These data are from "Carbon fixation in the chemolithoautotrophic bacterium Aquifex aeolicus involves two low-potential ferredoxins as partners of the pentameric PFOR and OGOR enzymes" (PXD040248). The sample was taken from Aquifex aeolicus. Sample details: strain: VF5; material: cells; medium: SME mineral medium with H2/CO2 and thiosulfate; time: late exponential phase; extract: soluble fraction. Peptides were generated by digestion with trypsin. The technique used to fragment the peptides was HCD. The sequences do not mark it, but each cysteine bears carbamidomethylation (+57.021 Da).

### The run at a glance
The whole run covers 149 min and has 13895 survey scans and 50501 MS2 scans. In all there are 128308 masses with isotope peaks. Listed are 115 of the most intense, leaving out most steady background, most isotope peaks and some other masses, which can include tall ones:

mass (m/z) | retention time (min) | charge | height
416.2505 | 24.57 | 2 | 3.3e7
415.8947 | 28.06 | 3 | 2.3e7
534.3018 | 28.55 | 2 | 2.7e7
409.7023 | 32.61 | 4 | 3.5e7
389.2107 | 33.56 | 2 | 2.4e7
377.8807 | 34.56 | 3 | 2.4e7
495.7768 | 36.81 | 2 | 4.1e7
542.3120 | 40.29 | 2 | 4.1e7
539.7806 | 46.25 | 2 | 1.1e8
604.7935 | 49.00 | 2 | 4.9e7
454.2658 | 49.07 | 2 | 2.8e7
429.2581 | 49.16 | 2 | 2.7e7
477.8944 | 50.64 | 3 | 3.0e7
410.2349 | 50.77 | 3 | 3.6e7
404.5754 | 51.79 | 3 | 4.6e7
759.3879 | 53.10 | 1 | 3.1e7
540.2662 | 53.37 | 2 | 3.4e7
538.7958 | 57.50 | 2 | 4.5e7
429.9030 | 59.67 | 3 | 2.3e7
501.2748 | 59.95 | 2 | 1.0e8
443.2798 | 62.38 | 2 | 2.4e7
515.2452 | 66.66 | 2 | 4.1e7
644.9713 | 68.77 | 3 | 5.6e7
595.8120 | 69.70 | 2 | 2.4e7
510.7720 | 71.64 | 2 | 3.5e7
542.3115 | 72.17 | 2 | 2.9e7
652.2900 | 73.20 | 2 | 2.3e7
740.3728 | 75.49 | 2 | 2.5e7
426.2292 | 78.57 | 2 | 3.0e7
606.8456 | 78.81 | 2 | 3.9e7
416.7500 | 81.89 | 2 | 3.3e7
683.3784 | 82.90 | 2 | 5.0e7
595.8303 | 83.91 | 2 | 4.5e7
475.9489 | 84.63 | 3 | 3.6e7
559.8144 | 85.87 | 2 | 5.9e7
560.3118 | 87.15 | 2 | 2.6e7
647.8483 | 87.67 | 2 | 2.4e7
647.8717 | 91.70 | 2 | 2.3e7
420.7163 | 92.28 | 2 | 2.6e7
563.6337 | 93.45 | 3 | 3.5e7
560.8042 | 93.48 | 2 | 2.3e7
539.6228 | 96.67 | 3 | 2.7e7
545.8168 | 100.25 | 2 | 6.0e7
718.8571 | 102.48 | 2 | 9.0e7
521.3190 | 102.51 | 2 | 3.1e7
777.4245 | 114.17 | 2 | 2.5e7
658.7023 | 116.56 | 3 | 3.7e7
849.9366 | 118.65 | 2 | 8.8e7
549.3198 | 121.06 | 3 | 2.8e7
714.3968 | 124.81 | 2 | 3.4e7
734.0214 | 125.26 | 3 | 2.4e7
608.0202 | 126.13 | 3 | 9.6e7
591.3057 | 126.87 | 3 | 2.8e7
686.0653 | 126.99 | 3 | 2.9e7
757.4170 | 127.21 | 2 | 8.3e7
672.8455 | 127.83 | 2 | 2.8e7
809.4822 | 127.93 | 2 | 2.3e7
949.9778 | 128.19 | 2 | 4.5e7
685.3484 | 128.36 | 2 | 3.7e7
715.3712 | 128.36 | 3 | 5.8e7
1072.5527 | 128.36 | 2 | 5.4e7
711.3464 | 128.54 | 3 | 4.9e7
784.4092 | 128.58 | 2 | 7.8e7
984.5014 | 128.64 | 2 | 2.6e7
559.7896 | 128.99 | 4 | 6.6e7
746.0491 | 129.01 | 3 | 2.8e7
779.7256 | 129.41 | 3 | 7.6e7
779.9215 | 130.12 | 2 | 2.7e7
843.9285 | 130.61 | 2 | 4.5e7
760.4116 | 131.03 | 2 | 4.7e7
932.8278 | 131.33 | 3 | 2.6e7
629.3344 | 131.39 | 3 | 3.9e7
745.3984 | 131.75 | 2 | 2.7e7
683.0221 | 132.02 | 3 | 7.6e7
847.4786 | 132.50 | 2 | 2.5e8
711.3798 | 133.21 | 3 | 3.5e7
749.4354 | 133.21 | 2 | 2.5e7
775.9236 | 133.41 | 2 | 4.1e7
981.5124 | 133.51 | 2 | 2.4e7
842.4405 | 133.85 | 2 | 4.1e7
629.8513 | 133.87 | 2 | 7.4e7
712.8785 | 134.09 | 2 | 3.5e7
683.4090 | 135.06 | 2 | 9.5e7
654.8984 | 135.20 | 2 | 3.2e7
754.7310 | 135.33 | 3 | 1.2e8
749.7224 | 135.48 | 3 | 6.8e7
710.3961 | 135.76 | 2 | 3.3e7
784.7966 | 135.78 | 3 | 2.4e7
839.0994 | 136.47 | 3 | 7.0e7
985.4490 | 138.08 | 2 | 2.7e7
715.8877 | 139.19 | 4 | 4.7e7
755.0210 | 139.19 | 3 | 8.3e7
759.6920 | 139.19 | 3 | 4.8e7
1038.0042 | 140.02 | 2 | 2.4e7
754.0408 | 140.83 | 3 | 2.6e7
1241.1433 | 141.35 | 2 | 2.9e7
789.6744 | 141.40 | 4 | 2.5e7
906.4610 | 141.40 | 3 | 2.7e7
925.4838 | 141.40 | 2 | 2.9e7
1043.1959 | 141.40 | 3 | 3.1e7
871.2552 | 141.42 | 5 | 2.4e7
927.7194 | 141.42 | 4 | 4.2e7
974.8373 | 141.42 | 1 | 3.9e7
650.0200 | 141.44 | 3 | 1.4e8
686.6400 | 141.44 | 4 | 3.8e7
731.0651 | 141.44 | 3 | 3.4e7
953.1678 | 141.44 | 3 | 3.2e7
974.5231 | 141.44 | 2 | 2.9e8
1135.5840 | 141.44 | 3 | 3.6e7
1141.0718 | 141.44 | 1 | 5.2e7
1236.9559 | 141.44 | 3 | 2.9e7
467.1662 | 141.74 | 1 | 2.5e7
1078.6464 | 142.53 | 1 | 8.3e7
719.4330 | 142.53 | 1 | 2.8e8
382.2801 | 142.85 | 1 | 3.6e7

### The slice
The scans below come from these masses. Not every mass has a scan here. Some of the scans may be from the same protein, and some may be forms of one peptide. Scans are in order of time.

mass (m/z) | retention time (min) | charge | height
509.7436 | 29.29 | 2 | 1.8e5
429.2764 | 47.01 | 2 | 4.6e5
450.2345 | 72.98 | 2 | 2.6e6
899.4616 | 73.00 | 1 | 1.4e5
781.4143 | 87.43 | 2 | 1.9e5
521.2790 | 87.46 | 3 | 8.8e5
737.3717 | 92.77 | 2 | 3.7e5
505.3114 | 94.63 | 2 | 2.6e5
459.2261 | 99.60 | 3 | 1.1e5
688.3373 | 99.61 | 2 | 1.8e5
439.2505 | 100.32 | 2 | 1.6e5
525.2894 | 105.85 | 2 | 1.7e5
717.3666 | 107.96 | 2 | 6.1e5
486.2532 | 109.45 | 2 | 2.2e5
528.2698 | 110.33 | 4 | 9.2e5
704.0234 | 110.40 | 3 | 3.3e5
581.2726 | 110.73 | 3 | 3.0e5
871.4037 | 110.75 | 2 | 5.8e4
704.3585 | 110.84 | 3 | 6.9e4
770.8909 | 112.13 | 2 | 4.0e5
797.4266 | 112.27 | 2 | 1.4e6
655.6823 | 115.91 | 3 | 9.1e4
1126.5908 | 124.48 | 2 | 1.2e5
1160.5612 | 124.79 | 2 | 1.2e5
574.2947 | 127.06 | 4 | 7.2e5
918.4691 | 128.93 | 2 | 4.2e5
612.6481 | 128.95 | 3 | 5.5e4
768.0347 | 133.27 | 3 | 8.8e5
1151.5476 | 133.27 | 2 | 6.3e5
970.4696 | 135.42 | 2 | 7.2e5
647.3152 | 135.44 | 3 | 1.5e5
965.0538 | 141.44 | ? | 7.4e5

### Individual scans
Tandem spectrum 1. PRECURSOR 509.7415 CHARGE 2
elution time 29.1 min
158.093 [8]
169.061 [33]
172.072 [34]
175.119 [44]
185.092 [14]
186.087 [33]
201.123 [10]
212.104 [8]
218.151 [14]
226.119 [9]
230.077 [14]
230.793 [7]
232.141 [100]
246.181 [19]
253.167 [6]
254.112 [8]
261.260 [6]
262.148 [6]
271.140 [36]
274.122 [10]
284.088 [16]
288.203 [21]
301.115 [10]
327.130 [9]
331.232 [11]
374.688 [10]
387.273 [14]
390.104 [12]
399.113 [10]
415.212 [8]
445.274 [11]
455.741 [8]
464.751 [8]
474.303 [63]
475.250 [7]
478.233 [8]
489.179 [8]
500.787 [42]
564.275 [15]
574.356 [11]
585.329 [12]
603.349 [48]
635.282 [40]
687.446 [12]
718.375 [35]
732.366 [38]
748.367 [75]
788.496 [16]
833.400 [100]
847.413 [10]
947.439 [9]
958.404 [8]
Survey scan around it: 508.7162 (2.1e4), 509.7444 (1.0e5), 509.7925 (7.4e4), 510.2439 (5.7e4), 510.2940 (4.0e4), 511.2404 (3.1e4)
Proposed peptide: ANDDESVIR
Conf.: 99%
Protein: ornithine decarboxylase (speC, O66940)
What each peak is:
* 833.40 = y7
* 474.30 = y4
* 603.35 = y5
* 175.12 = y1
* 718.38 = y6
* 186.09 = b2
* 169.06 = b2-NH3
* 288.20 = y2
* 284.09 = b3-NH3
* 387.27 = y3
* 230.08 = ND internal
* 585.33 = y5-H2O
* 399.11 = b4-NH3
* 301.12 = b3
* 947.44 = y8
* 158.09 = a2

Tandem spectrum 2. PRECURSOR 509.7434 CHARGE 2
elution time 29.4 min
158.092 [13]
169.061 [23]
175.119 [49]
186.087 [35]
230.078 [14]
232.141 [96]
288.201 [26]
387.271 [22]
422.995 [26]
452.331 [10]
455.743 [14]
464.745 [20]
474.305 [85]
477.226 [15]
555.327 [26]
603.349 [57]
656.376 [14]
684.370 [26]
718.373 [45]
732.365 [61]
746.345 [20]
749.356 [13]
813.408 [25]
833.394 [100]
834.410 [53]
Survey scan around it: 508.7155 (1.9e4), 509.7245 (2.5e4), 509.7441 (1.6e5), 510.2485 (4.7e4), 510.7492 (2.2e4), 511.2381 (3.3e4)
Same precursor as scan 1 and at about the same time. The peaks in common include scan 1's b2, y1, y2, y3, y4, y5, y6 and y7.
Proposed peptide: ANDDESVIR
Conf.: 99%
Protein: ornithine decarboxylase (speC, O66940)
What each peak is:
* 833.39 = y7
* 474.31 = y4
* 603.35 = y5
* 175.12 = y1
* 718.37 = y6
* 186.09 = b2
* 288.20 = y2
* 169.06 = b2-NH3
* 387.27 = y3
* 230.08 = ND internal
* 158.09 = a2

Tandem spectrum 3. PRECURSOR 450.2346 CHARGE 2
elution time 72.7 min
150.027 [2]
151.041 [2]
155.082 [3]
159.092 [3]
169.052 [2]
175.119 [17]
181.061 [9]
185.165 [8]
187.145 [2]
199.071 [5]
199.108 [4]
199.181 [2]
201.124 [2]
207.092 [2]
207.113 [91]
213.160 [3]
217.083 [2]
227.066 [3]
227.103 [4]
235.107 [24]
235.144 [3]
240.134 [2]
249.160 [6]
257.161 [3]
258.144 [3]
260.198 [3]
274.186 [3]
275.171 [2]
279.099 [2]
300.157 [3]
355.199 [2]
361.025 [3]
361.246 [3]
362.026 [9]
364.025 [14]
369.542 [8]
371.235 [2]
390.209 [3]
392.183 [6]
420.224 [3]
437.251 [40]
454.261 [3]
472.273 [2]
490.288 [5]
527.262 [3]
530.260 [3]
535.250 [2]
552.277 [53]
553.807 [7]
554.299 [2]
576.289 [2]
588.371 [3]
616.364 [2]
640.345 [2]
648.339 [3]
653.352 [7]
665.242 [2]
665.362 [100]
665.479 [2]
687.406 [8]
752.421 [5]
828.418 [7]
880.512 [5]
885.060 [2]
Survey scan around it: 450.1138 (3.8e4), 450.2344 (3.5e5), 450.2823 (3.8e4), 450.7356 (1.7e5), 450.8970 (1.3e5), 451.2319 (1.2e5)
Proposed peptide: AYLDYVR
Conf.: 99%
Protein: Biotin carboxylase (accC2, O67449)
What each peak is:
* 665.36 = y5
* 207.11 = a2
* 552.28 = y4
* 437.25 = y3
* 235.11 = b2
* 175.12 = y1
* 828.42 = y6
* 392.18 = YLD internal
* 274.19 = y2
* 420.22 = y3-NH3
* 257.16 = y2-NH3
* 648.34 = y5-NH3
* 535.25 = y4-NH3
* 279.10 = DY internal

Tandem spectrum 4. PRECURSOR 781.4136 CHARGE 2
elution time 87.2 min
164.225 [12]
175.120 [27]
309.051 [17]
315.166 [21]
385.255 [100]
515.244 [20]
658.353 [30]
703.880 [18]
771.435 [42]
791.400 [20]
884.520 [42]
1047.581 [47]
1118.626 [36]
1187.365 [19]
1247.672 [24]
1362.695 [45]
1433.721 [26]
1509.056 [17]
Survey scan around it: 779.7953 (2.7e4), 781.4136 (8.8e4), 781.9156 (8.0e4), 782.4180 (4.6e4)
Proposed peptide: KADEAYLITGDPIR
Conf.: 99%
Protein: Biotin carboxylase (accC2, O67449)
What each peak is:
* 385.26 = y3
* 1047.58 = y9
* 1362.70 = y12
* 771.44 = y7
* 884.52 = y8
* 1118.63 = y10
* 658.35 = y6
* 175.12 = y1
* 1433.72 = y13
* 1247.67 = y11
* 315.17 = b3
* 791.40 = b7
* 515.24 = b5

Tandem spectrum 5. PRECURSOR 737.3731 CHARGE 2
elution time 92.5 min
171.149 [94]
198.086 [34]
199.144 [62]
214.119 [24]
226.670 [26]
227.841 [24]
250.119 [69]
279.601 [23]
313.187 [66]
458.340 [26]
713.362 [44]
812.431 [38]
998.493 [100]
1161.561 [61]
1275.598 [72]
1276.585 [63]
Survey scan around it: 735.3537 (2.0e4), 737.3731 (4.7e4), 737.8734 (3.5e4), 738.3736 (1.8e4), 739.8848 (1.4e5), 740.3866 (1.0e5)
Proposed peptide: VVNYGEVQYGFAK
Conf.: 90%
Protein: ornithine decarboxylase (speC, O66940)
What each peak is:
* 998.49 = y9
* 171.15 = a2
* 1275.60 = y11
* 313.19 = b3
* 199.14 = b2
* 1161.56 = y10
* 713.36 = y6
* 812.43 = y7
* 214.12 = VN internal

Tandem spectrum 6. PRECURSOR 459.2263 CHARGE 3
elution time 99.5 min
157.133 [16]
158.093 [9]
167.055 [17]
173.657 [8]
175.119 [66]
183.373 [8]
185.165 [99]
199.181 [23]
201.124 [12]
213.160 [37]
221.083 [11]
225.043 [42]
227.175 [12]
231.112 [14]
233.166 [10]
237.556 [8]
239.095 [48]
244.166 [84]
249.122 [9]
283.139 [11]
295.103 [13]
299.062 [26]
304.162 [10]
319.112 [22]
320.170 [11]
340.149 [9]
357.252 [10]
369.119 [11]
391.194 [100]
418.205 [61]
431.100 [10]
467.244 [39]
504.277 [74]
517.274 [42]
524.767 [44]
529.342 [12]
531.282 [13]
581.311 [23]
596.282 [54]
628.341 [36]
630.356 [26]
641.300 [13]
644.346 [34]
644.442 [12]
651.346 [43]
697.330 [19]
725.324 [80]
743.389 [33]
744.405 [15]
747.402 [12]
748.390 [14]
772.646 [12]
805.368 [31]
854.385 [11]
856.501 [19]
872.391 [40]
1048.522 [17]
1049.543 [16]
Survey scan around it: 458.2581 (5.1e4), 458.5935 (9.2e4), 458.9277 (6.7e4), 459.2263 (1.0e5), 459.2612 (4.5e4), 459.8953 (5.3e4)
Proposed peptide: RYFEEFLSER
Conf.: 99%
Protein: ornithine decarboxylase (speC, O66940)
What each peak is:
* 391.19 = y3
* 725.32 = b5
* 504.28 = y4
* 175.12 = y1
* 596.28 = b4
* 651.35 = y5
* 872.39 = b6
* 467.24 = b3
* 697.33 = a5
* 320.17 = b2
* 854.39 = b6-H2O
* 304.16 = y2
* 158.09 = y1-NH3

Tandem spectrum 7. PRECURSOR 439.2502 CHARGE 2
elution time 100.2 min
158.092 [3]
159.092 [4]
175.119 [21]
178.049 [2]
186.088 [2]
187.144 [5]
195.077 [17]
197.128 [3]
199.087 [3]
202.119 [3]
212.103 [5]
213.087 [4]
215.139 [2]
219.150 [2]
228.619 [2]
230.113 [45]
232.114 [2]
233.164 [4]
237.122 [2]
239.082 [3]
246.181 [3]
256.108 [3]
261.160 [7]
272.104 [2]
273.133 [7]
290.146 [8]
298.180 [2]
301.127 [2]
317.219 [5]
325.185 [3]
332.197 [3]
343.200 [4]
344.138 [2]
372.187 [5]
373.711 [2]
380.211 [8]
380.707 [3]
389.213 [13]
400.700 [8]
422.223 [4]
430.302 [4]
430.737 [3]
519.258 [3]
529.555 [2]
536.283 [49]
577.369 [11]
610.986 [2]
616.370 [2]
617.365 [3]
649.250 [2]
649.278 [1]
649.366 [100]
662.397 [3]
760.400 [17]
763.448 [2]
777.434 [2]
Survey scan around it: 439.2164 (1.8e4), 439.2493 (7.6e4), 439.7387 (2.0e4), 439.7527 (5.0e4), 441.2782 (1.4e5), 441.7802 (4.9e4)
Proposed peptide: NWFIAVK
Conf.: 90%
Protein: ornithine decarboxylase (speC, O66940)
What each peak is:
* 577.37 = y5
* 273.13 = a2
* 317.22 = y3
* 159.09 = imm W
* 430.30 = y4
* 430.74 = prec-NH3 2+
* 246.18 = y2
* 763.45 = y6
* 373.71 = y6-NH3 2+
* 301.13 = b2

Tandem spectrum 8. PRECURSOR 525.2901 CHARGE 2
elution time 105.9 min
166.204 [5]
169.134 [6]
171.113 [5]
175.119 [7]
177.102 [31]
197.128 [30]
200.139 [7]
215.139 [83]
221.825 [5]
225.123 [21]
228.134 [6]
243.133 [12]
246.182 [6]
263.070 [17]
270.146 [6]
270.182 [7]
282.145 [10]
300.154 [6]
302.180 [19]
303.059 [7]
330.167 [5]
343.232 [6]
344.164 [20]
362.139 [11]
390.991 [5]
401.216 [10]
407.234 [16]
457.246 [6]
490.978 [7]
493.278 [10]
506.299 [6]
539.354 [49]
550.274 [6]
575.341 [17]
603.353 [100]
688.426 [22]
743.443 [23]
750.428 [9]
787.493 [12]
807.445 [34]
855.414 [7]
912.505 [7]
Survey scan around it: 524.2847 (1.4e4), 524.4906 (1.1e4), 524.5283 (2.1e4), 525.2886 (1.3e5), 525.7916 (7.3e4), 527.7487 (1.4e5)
Proposed peptide: EIGFPVM(+15.99)LK
Conf.: 99%
Protein: Biotin carboxylase (accC2, O67449)
What each peak is:
* 603.35 = y5
* 215.14 = a2
* 539.35 = y5-CH4SO
* 807.45 = y7
* 197.13 = PV internal
* 743.44 = y7-CH4SO
* 225.12 = b2-H2O
* 344.16 = PVM(+15.99) internal
* 302.18 = y5 2+
* 407.23 = y3
* 243.13 = b2
* 401.22 = GFPV internal
* 282.15 = b3-H2O
* 750.43 = y6
* 270.18 = y5-CH4SO 2+
* 457.25 = PVM(+15.99)L internal
* 300.15 = b3
* 169.13 = PV-CO internal
* 343.23 = y3-CH4SO
* 506.30 = y4
* 171.11 = IG internal
Probably co-isolated: M(+15.99)DVISELVK (2+, m/z 525.28): y2 246.18, b2 263.07, b3 362.14, y5 575.34, y6 688.43, y7 787.49

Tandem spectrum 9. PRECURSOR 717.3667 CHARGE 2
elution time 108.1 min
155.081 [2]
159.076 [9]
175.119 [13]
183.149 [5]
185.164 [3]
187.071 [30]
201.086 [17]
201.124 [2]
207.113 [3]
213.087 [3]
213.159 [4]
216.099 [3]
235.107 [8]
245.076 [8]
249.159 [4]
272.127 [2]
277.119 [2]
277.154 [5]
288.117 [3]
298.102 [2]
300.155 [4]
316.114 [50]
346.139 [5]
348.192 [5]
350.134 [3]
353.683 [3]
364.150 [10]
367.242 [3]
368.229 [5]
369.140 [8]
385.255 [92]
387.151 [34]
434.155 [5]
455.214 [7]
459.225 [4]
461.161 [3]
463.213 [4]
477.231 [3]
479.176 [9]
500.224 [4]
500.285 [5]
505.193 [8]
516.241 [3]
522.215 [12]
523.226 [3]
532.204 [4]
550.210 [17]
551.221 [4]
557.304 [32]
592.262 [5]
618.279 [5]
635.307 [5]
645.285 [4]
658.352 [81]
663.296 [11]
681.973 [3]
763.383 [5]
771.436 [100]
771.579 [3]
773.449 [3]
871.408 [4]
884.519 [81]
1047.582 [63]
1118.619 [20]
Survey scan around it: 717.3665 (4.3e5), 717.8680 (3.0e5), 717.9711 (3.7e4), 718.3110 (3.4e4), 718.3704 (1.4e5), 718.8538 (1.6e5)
Compared with scan 4, this peptide measures about 128.09 Da lighter. Shared peaks include that scan's y1, y3, y6, y7, y8, y9 and y10. Moved by the same mass: that scan's b3 to 187.07 (b2 here), b5 to 387.15 (b4 here), b7 to 663.30 (b6 here).
Proposed peptide: ADEAYLITGDPIR
Conf.: 99%
Protein: Biotin carboxylase (accC2, O67449)
What each peak is:
* 771.44 = y7
* 385.26 = y3
* 658.35 = y6
* 884.52 = y8
* 1047.58 = y9
* 316.11 = b3
* 387.15 = b4
* 557.30 = y5
* 187.07 = b2
* 1118.62 = y10
* 201.09 = EA internal
* 550.21 = b5
* 175.12 = y1
* 522.22 = a5
* 663.30 = b6
* 364.15 = EAY internal
* 159.08 = a2
* 479.18 = DEAY internal
* 245.08 = DE internal
* 369.14 = b4-H2O
* 235.11 = AY internal
* 346.14 = EAY-H2O internal
* 635.31 = a6
* 277.15 = YL internal
* 368.23 = y3-NH3
* 500.29 = y4
* 348.19 = AYL internal
* 249.16 = YL-CO internal
* 532.20 = b5-H2O
* 645.29 = b6-H2O
* 477.23 = EAYL internal
* 207.11 = AY-CO internal
* 213.09 = DP internal
* 367.24 = y3-H2O
* 288.12 = a3
* 298.10 = b3-H2O

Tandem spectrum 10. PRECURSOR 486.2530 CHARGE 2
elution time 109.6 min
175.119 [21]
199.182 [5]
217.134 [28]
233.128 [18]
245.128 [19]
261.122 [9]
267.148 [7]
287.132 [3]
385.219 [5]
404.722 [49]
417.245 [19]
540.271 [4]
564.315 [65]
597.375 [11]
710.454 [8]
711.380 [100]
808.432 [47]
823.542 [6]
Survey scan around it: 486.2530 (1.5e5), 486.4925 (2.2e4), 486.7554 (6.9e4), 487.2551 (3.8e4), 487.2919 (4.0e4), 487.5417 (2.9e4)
Proposed peptide: YPFFLER
Conf.: 99%
Protein: ornithine decarboxylase (speC, O66940)
What each peak is:
* 711.38 = y5
* 564.32 = y4
* 404.72 = y6 2+
* 808.43 = y6
* 217.13 = PF-CO internal
* 175.12 = y1
* 417.25 = y3
* 245.13 = PF internal
* 233.13 = a2
* 261.12 = b2
* 287.13 = y2-NH3

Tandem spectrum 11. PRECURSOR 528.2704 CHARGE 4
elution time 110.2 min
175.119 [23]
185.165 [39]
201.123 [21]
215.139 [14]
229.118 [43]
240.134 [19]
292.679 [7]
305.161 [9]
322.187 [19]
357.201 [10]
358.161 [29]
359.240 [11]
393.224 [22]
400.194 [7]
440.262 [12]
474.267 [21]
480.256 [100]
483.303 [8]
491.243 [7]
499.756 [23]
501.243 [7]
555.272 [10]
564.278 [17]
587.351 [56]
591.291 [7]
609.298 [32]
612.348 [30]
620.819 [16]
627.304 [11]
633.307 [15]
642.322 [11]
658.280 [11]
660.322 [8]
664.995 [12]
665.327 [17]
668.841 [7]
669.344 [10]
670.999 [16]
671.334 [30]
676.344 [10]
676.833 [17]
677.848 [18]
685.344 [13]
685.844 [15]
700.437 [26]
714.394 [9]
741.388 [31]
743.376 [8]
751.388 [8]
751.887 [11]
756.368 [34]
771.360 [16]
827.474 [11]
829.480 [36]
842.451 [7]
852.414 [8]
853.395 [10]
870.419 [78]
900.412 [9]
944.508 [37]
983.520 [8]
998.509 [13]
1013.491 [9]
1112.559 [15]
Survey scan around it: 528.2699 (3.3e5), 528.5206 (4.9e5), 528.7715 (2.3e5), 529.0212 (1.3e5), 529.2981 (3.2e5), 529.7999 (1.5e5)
Proposed peptide: VIRNEEELEKNFESAFR
Conf.: 99%
Protein: Biotin carboxylase (accC2, O67449)
What each peak is:
* 480.26 = y4
* 185.17 = a2
* 756.37 = y6
* 609.30 = y5
* 741.39 = b6
* 671.33 = y16 3+ iso1
* 612.35 = b5
* 175.12 = y1
* 499.76 = y8 2+
* 393.22 = y3
* 322.19 = y2
* 677.85 = b11 2+
* 676.83 = y11-NH3 2+
* 564.28 = y9 2+
* 671.00 = y16 3+
* 1112.56 = b9
* 685.84 = y11 2+ iso1
* 633.31 = y15 3+
* 998.51 = y8
* 685.34 = y11 2+
* 751.89 = b12 2+ iso1
* 669.34 = b11-NH3 2+
* 555.27 = y9-H2O 2+
* 305.16 = y2-NH3
* 483.30 = b4
* 852.41 = b7-H2O
* 751.39 = b12 2+
* 983.52 = b8
* 591.29 = y5-H2O
* 491.24 = y8-NH3 2+
* 668.84 = b11-H2O 2+
* 400.19 = RNE internal

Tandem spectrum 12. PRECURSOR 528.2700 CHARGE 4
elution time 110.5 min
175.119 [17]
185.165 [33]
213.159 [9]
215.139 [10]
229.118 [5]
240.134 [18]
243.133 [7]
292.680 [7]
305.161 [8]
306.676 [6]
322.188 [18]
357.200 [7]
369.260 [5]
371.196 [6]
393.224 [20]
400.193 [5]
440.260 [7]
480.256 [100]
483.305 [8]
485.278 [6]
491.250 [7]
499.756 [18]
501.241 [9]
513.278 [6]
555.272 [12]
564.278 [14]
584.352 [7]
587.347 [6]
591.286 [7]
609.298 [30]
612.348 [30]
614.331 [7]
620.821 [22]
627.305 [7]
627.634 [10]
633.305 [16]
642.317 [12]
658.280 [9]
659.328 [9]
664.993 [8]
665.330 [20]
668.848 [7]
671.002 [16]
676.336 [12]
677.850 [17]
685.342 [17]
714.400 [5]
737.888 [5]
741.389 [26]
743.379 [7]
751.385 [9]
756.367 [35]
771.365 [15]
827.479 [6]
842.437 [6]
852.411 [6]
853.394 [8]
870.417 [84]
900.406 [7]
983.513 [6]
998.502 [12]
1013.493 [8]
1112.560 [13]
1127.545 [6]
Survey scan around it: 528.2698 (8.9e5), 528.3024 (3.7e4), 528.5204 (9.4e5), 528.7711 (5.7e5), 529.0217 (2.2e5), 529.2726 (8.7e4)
The same precursor as scan 11 and at about the same time. Recurring here: that scan's y5, y6, y8, y8 2+, y9 2+, y11 2+, y15 3+ and y16 3+.
Proposed peptide: VIRNEEELEKNFESAFR
Conf.: 99%
Protein: Biotin carboxylase (accC2, O67449)
What each peak is:
* 480.26 = y4
* 756.37 = y6
* 185.17 = a2
* 612.35 = b5
* 609.30 = y5
* 741.39 = b6
* 393.22 = y3
* 499.76 = y8 2+
* 322.19 = y2
* 677.85 = b11 2+
* 685.34 = y11 2+
* 175.12 = y1
* 671.00 = y16 3+
* 633.31 = y15 3+
* 564.28 = y9 2+
* 1112.56 = b9
* 555.27 = y9-H2O 2+
* 676.34 = y11-H2O 2+
* 998.50 = y8
* 215.14 = EL-CO internal
* 751.39 = b12 2+
* 213.16 = b2
* 305.16 = y2-NH3
* 483.31 = b4
* 668.85 = b11-H2O 2+
* 584.35 = a5
* 243.13 = EL internal
* 591.29 = y5-H2O
* 983.51 = b8
* 306.68 = b5 2+
* 371.20 = b6 2+
* 852.41 = b7-H2O
* 513.28 = IRNE internal
* 1127.55 = y9
* 369.26 = b3
* 400.19 = RNE internal

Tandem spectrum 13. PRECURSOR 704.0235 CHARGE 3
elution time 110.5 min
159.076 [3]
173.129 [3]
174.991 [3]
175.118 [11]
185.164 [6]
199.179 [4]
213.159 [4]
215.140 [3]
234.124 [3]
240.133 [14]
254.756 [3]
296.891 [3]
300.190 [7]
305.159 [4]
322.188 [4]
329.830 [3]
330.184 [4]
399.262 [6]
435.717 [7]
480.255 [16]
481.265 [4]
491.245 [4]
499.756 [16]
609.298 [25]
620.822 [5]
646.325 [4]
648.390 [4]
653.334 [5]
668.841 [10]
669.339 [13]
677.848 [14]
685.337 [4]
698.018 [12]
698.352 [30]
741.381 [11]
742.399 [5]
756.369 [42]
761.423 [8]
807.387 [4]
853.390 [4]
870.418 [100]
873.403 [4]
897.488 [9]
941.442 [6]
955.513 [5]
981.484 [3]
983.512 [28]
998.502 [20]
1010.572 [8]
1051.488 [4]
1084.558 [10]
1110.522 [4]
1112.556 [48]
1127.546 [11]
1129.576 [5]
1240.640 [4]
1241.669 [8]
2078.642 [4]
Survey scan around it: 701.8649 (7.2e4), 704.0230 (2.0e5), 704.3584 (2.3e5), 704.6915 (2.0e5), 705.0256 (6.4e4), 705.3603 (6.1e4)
The same neutral mass as scan 12, in a different charge state and at about the same time. Recurring here: scan 12's y2, y4, y5, y6, y8, y8 2+, y9 and y11 2+.
Proposed peptide: VIRNEEELEKNFESAFR
Conf.: 99%
Protein: Biotin carboxylase (accC2, O67449)
What each peak is:
* 870.42 = b7
* 1112.56 = b9
* 756.37 = y6
* 698.35 = prec-NH3 3+
* 983.51 = b8
* 609.30 = y5
* 998.50 = y8
* 499.76 = y8 2+
* 480.26 = y4
* 677.85 = b11 2+
* 669.34 = b11-NH3 2+
* 698.02 = prec-H2O 3+
* 741.38 = b6
* 175.12 = y1
* 1127.55 = y9
* 668.84 = b11-H2O 2+
* 1084.56 = a9
* 435.72 = b7 2+
* 185.16 = a2
* 955.51 = a8
* 620.82 = b10 2+
* 1240.64 = b10
* 685.34 = y11 2+
* 322.19 = y2
* 213.16 = b2
* 1110.52 = y9-NH3
* 807.39 = b13-NH3 2+
* 491.25 = y8-NH3 2+
* 981.48 = y8-NH3
* 159.08 = SA internal

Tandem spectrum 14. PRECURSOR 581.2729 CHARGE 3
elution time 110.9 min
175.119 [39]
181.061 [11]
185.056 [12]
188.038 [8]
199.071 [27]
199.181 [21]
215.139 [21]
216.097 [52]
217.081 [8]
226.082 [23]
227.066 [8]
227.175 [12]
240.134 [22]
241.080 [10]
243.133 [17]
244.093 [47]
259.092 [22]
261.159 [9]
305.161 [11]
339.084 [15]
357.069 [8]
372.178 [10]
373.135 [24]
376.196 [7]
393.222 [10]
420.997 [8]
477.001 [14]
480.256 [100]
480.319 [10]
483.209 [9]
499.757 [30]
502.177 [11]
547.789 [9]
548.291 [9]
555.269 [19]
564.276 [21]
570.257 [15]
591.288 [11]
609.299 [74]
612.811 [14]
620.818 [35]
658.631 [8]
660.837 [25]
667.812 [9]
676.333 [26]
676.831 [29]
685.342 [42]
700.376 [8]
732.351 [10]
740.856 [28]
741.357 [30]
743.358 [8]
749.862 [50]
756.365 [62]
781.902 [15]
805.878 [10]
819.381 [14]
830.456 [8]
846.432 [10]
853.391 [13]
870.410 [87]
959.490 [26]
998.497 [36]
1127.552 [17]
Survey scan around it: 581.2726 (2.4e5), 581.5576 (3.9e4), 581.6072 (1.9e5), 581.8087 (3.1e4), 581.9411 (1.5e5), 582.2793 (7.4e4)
Against scan 13, the neutral mass is about 368.25 Da lighter. Recurring here: that scan's y1, y4, y5, y6, y8, y8 2+, y9 and y11 2+. Moved by the same mass: scan 13's b6 to 373.14 (b3 here), b7 to 502.18 (b4 here).
Proposed peptide: NEEELEKNFESAFR
Conf.: 99%
Protein: Biotin carboxylase (accC2, O67449)
What each peak is:
* 480.26 = y4
* 870.41 = y7
* 609.30 = y5
* 756.37 = y6
* 216.10 = a2
* 749.86 = y12 2+
* 244.09 = b2
* 685.34 = y11 2+
* 175.12 = y1
* 998.50 = y8
* 620.82 = y10 2+
* 741.36 = y12-H2O 2+ iso1
* 499.76 = y8 2+
* 676.83 = y11-NH3 2+
* 740.86 = y12-H2O 2+
* 199.07 = ES-H2O internal
* 676.33 = y11-H2O 2+
* 373.14 = b3
* 226.08 = b2-H2O
* 259.09 = EE internal
* 564.28 = y9 2+
* 215.14 = EL-CO internal
* 555.27 = y9-H2O 2+
* 243.13 = EL internal
* 1127.55 = y9
* 853.39 = y7-NH3
* 502.18 = b4
* 591.29 = y5-H2O
* 305.16 = y2-NH3
* 393.22 = y3
* 805.88 = y13-NH3 2+
* 372.18 = EEL internal
* 241.08 = EE-H2O internal
* 227.07 = b2-NH3
* 217.08 = ES internal
* 376.20 = y3-NH3

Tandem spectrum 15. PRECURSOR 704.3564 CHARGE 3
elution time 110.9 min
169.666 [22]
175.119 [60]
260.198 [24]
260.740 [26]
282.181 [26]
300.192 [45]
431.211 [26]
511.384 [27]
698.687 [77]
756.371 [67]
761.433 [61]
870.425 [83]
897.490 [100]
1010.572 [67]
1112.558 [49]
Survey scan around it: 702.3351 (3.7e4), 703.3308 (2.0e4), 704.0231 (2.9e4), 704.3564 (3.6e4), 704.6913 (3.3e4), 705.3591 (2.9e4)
Proposed peptide: VIRNEEELEKNFESAFR at M+1
Conf.: 80%
Runners-up: VIRNEEELEKN(+0.98)FESAFR, probability 5%; none of these, probability 15%
The extra dalton could be deamidation or an isotope peak.
Protein: Biotin carboxylase (accC2, O67449)
What each peak is (first sequence):
* 870.43 = b7
* 756.37 = y6
* 175.12 = y1
* 1112.56 = b9

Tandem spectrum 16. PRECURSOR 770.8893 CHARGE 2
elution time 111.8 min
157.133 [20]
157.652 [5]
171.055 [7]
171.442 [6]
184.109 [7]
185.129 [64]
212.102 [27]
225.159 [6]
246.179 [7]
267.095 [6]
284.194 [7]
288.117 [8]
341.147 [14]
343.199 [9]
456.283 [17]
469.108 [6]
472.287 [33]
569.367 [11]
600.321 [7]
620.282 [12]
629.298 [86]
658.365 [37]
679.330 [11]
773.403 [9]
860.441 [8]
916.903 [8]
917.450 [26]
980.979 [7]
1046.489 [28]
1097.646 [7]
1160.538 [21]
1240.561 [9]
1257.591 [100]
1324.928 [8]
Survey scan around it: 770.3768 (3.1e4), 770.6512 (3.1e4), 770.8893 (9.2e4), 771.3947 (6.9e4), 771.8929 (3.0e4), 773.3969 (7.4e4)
Proposed peptide: IAVPNEGSDWPLSR
Conf.: 99%
Protein: ornithine decarboxylase (speC, O66940)
What each peak is:
* 1257.59 = y11
* 629.30 = y11 2+
* 185.13 = b2
* 658.37 = y5
* 472.29 = y4
* 1046.49 = y9
* 212.10 = PN internal
* 917.45 = y8
* 1160.54 = y10
* 157.13 = a2
* 341.15 = PNE internal
* 620.28 = y11-H2O 2+
* 773.40 = y6
* 1240.56 = y11-NH3
* 860.44 = y7
* 284.19 = b3
* 184.11 = PN-CO internal

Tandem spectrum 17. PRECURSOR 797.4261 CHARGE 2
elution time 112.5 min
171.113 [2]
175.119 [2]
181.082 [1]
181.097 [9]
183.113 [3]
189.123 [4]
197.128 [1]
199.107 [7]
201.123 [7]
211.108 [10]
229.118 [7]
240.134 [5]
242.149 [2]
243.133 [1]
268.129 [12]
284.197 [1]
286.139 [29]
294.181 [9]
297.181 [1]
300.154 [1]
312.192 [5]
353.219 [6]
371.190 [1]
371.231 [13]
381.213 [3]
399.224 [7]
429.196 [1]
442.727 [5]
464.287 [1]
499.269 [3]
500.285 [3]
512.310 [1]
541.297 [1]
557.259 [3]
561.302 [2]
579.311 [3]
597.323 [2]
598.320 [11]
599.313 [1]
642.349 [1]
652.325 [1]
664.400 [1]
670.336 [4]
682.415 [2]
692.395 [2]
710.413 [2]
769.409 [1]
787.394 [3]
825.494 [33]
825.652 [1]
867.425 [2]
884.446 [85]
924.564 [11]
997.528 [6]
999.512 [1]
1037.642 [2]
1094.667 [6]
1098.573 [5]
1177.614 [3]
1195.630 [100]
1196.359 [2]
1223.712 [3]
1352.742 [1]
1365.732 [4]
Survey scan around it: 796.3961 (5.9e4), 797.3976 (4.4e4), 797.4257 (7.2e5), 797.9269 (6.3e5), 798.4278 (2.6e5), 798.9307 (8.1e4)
Proposed peptide: EVGLPTIPGTEEPVR
Conf.: 99%
Protein: Biotin carboxylase (accC2, O67449)
What each peak is:
* 1195.63 = y11
* 884.45 = y8
* 286.14 = b3
* 371.23 = a4
* 268.13 = b3-H2O
* 598.32 = y11 2+
* 211.11 = b2-H2O
* 294.18 = LPT-H2O internal
* 181.10 = PT-H2O internal
* 201.12 = a2
* 199.11 = PT internal
* 399.22 = b4
* 229.12 = b2
* 997.53 = y9
* 1098.57 = y10
* 312.19 = LPT internal
* 442.73 = y8 2+
* 1365.73 = y13
* 381.21 = b4-H2O
* 1177.61 = y11-H2O
* 500.29 = y4
* 579.31 = b6-H2O
* 499.27 = y9 2+
* 787.39 = y7
* 175.12 = y1
* 692.40 = b7-H2O
* 171.11 = GL internal
* 597.32 = b6
* 867.43 = y8-NH3
* 682.42 = a7
* 710.41 = b7
* 197.13 = PV internal

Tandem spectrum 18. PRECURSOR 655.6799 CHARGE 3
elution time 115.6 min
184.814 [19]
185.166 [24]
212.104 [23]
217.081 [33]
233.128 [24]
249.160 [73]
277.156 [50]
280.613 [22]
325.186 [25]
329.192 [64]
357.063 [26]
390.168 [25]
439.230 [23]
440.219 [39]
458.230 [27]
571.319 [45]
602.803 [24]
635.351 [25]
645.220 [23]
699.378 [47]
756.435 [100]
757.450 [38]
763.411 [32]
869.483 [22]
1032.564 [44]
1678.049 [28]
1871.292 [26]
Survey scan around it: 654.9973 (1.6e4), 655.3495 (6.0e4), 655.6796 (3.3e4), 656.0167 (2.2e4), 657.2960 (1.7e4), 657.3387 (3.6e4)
Proposed peptide: KYFPVQPYELQIEPGR at M+1
Conf.: 90%
Protein: ornithine decarboxylase (speC, O66940)
What each peak is:
* 329.19 = y3
* 277.16 = y5-H2O 2+
* 699.38 = y6
* 571.32 = y5
* 440.22 = y4-H2O
* 763.41 = b6
* 458.23 = y4
* 635.35 = b5
* 325.19 = PVQ internal
* 439.23 = b3

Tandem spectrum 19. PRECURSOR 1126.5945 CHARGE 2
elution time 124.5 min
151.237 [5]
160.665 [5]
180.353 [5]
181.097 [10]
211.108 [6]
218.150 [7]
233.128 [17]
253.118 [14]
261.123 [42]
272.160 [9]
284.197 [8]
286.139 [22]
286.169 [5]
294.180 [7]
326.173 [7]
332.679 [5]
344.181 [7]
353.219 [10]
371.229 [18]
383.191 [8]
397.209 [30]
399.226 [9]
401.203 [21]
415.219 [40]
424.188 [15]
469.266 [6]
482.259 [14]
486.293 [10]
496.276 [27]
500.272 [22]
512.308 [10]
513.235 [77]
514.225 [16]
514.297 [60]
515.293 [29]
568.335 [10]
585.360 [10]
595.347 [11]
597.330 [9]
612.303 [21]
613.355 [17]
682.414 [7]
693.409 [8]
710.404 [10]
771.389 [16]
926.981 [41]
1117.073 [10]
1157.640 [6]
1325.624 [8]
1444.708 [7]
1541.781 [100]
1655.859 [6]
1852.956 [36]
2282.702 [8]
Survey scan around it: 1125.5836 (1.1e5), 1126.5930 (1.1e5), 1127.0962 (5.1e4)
Proposed peptide: EVGLPTIPGTEEPVRTLEDAK at M+1
Conf.: 90%
Protein: Biotin carboxylase (accC2, O67449)
What each peak is:
* 1541.78 = y14
* 926.98 = y17 2+
* 1852.96 = y17
* 496.28 = b5
* 286.14 = b3
* 371.23 = a4
* 771.39 = y14 2+
* 1117.07 = prec-H2O 2+
* 710.40 = b7
* 399.23 = b4
* 597.33 = b6
* 682.41 = a7
* 218.15 = y2
* 1444.71 = y13
* 344.18 = TLE internal
* 211.11 = b2-H2O

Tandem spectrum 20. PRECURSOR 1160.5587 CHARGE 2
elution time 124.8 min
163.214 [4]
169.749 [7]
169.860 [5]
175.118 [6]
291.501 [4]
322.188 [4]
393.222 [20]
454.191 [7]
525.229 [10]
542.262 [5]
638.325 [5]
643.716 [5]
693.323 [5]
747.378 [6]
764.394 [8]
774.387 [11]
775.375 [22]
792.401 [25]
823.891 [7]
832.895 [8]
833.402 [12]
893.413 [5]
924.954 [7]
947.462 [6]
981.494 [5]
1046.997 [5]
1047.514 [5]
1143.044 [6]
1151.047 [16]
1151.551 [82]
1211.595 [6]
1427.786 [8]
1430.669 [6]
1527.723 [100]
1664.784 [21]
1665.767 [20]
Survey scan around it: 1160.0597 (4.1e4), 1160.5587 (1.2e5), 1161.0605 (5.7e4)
Proposed peptide: QVGADAIHPGYGFLAENADFAR at M+1
Conf.: 90%
Protein: Biotin carboxylase (accC2, O67449)
What each peak is:
* 1527.72 = y14
* 1151.55 = prec-NH3 2+
* 792.40 = b8
* 775.38 = b8-NH3
* 1664.78 = y15
* 393.22 = y3
* 1151.05 = prec-H2O 2+
* 833.40 = y15 2+ iso1
* 774.39 = b8-H2O
* 525.23 = b6-NH3
* 832.90 = y15 2+
* 823.89 = y15-H2O 2+
* 924.95 = y17 2+
* 454.19 = b5-NH3
* 1430.67 = y13
* 175.12 = y1
* 542.26 = b6
* 893.41 = y8
* 322.19 = AIH internal

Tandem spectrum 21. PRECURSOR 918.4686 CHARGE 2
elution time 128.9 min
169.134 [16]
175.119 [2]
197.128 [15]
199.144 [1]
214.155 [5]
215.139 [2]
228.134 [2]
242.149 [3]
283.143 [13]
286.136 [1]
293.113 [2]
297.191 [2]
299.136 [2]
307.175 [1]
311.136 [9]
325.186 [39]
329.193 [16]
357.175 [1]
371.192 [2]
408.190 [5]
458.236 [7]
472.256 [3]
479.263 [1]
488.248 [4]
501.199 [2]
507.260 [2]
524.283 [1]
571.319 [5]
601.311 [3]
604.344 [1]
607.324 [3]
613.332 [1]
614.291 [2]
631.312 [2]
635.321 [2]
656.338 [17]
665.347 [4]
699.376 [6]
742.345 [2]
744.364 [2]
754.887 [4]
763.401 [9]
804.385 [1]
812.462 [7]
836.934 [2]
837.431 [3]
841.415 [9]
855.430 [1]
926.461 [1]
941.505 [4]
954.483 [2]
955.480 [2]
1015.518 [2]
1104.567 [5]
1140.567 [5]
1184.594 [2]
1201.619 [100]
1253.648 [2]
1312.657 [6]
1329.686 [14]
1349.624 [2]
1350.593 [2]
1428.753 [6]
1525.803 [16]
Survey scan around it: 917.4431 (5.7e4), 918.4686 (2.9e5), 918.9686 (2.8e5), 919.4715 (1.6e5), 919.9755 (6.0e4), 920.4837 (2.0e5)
Proposed peptide: YFPVQPYELQIEPGR
Conf.: 99%
Protein: ornithine decarboxylase (speC, O66940)
What each peak is:
* 1201.62 = y10
* 325.19 = PVQ internal
* 656.34 = y11-H2O 2+
* 169.13 = PV-CO internal
* 1525.80 = y13
* 329.19 = y3
* 197.13 = PV internal
* 1329.69 = y11
* 283.14 = a2
* 311.14 = b2
* 763.40 = y13 2+
* 812.46 = y7
* 458.24 = y4
* 699.38 = y6
* 1312.66 = y11-NH3
* 1428.75 = y12
* 1104.57 = y9
* 571.32 = y5
* 214.16 = LQ-CO internal
* 408.19 = b3
* 754.89 = y13-NH3 2+
* 941.51 = y8
* 488.25 = VQPY internal
* 665.35 = y11 2+
* 242.15 = LQ internal
* 601.31 = y10 2+
* 472.26 = FPVQ internal
* 607.32 = a5
* 837.43 = y14 2+ iso1
* 175.12 = y1
* 635.32 = b5
* 228.13 = VQ internal
* 836.93 = y14 2+
* 1184.59 = y10-NH3
* 631.31 = PYELQ internal
* 371.19 = ELQ internal
* 293.11 = YE internal
* 507.26 = b4
* 479.26 = a4

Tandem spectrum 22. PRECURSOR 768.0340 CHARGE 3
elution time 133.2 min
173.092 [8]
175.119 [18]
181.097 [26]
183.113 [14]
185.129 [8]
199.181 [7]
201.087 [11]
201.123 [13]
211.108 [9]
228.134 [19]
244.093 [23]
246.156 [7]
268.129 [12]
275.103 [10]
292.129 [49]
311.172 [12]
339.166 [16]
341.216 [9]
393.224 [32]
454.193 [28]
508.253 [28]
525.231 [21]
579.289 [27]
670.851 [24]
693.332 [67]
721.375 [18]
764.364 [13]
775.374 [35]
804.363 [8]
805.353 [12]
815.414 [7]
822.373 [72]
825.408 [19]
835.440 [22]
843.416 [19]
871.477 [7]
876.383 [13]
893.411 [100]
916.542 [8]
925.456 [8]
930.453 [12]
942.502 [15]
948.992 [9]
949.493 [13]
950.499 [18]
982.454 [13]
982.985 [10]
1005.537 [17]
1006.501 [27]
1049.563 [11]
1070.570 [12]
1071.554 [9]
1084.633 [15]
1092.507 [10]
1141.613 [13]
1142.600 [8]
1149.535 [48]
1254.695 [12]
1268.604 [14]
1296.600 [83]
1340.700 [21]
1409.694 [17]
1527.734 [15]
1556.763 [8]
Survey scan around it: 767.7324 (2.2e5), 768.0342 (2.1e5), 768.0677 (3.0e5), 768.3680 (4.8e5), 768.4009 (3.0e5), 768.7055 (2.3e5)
Proposed peptide: (-17.03)-QVGADAIHPGYGFLAENADFAR
Conf.: 99%
Protein: Biotin carboxylase (accC2, O67449)
What each peak is:
* 893.41 = y8
* 1296.60 = b13
* 822.37 = y7
* 693.33 = y6
* 1149.54 = b12
* 775.37 = b8
* 393.22 = y3
* 454.19 = b5
* 508.25 = y4
* 1006.50 = y9
* 579.29 = y5
* 244.09 = EN internal
* 525.23 = b6
* 228.13 = VGA internal
* 175.12 = y1
* 1409.69 = b14
* 339.17 = b4
* 1527.73 = y14
* 183.11 = a2
* 1268.60 = a13
* 876.38 = y8-NH3
* 764.36 = y14 2+
* 311.17 = a4
* 805.35 = y7-NH3
* 268.13 = b3
* 201.09 = AE internal
* 1092.51 = b11
* 211.11 = b2
* 804.36 = y7-H2O
* 185.13 = AI internal
* 173.09 = AE-CO internal
* 246.16 = y2
Probably co-isolated: YQINIIDTPGHVDFSVEVVR (3+, m/z 767.73): b2 292.13, y8 950.50, y9 1049.56, y12 1340.70, y14 1556.76

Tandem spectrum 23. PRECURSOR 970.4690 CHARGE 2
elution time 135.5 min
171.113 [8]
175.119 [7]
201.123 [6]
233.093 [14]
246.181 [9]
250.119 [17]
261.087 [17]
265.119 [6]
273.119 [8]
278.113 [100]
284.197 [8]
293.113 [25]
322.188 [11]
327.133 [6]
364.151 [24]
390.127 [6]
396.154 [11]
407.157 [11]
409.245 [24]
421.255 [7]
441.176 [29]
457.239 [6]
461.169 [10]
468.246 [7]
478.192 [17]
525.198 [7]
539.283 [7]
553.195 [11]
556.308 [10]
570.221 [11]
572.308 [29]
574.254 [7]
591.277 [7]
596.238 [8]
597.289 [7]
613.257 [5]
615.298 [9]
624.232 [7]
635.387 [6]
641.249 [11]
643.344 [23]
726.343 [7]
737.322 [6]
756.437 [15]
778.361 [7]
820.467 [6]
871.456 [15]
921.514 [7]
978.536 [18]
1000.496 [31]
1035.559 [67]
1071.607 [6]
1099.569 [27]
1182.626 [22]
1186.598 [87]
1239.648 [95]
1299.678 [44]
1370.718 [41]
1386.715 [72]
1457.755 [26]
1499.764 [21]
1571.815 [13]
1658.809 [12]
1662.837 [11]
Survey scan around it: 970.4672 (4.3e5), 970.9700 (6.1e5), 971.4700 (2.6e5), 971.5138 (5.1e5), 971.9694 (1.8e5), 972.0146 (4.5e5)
Proposed peptide: YNYEALSVEDIAYYVK
Conf.: 99%
Protein: ornithine decarboxylase (speC, O66940)
What each peak is:
* 278.11 = b2
* 1186.60 = y10
* 1299.68 = y11
* 1370.72 = y12
* 1000.50 = y8
* 441.18 = b3
* 572.31 = y4
* 1099.57 = y9
* 293.11 = YE internal
* 364.15 = YEA internal
* 409.25 = y3
* 643.34 = y5
* 1499.76 = y13
* 478.19 = NYEA internal
* 250.12 = a2
* 261.09 = b2-NH3
* 871.46 = y7
* 756.44 = y6
* 641.25 = b5
* 553.20 = b4-NH3
* 407.16 = NYE internal
* 1662.84 = y14
* 570.22 = b4
* 246.18 = y2
* 624.23 = b5-NH3
* 327.13 = YY internal
* 265.12 = YE-CO internal
* 201.12 = LS internal
* 737.32 = b6-NH3
* 613.26 = a5

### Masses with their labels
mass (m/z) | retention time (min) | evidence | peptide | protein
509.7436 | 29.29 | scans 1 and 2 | ANDDESVIR | speC
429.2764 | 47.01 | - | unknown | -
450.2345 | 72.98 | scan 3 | AYLDYVR | accC2
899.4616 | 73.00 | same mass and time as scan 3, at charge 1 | AYLDYVR | accC2
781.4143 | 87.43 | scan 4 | KADEAYLITGDPIR | accC2
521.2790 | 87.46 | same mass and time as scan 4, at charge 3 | KADEAYLITGDPIR | accC2
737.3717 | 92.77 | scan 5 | VVNYGEVQYGFAK | speC
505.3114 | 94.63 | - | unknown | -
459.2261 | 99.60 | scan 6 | RYFEEFLSER | speC
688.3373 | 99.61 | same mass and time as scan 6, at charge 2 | RYFEEFLSER | speC
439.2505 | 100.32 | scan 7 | NWFIAVK | speC
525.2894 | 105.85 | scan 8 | EIGFPVM(+15.99)LK | accC2
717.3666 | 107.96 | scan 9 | ADEAYLITGDPIR | accC2
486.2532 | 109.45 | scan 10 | YPFFLER | speC
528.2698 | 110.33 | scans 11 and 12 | VIRNEEELEKNFESAFR | accC2
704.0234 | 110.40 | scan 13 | VIRNEEELEKNFESAFR | accC2
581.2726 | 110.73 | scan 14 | NEEELEKNFESAFR | accC2
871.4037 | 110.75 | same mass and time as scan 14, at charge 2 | NEEELEKNFESAFR | accC2
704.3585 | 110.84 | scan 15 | VIRNEEELEKNFESAFR at M+1 (uncertain) | accC2
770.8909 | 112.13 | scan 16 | IAVPNEGSDWPLSR | speC
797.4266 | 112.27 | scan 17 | EVGLPTIPGTEEPVR | accC2
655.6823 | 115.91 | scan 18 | KYFPVQPYELQIEPGR at M+1 | speC
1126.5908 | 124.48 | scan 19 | EVGLPTIPGTEEPVRTLEDAK at M+1 | accC2
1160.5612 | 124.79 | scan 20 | QVGADAIHPGYGFLAENADFAR at M+1 | accC2
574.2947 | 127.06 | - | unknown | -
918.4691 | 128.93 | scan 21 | YFPVQPYELQIEPGR | speC
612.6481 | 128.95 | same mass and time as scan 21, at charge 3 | YFPVQPYELQIEPGR | speC
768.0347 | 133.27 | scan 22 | (-17.03)-QVGADAIHPGYGFLAENADFAR | accC2
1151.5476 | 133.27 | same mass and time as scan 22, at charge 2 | (-17.03)-QVGADAIHPGYGFLAENADFAR | accC2
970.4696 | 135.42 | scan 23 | YNYEALSVEDIAYYVK | speC
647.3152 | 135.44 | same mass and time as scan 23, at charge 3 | YNYEALSVEDIAYYVK | speC
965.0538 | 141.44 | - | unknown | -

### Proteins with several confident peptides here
- Scans 1, 2, 5, 6, 7, 10, 16, 18, 21 and 23: 9 peptides of ornithine decarboxylase (speC, O66940). These scans cover residues 4-26, 71-79, 156-169, 208-214, 243-258, 263-278 and 322-328 of its 390 residues.
- Scans 3, 4, 8, 9, 11, 12, 13, 14, 15, 17, 19, 20 and 22: 9 peptides of Biotin carboxylase (accC2, O67449). These scans cover residues 44-64, 71-92, 124-144, 149-157 and 169-185 of its 477 residues.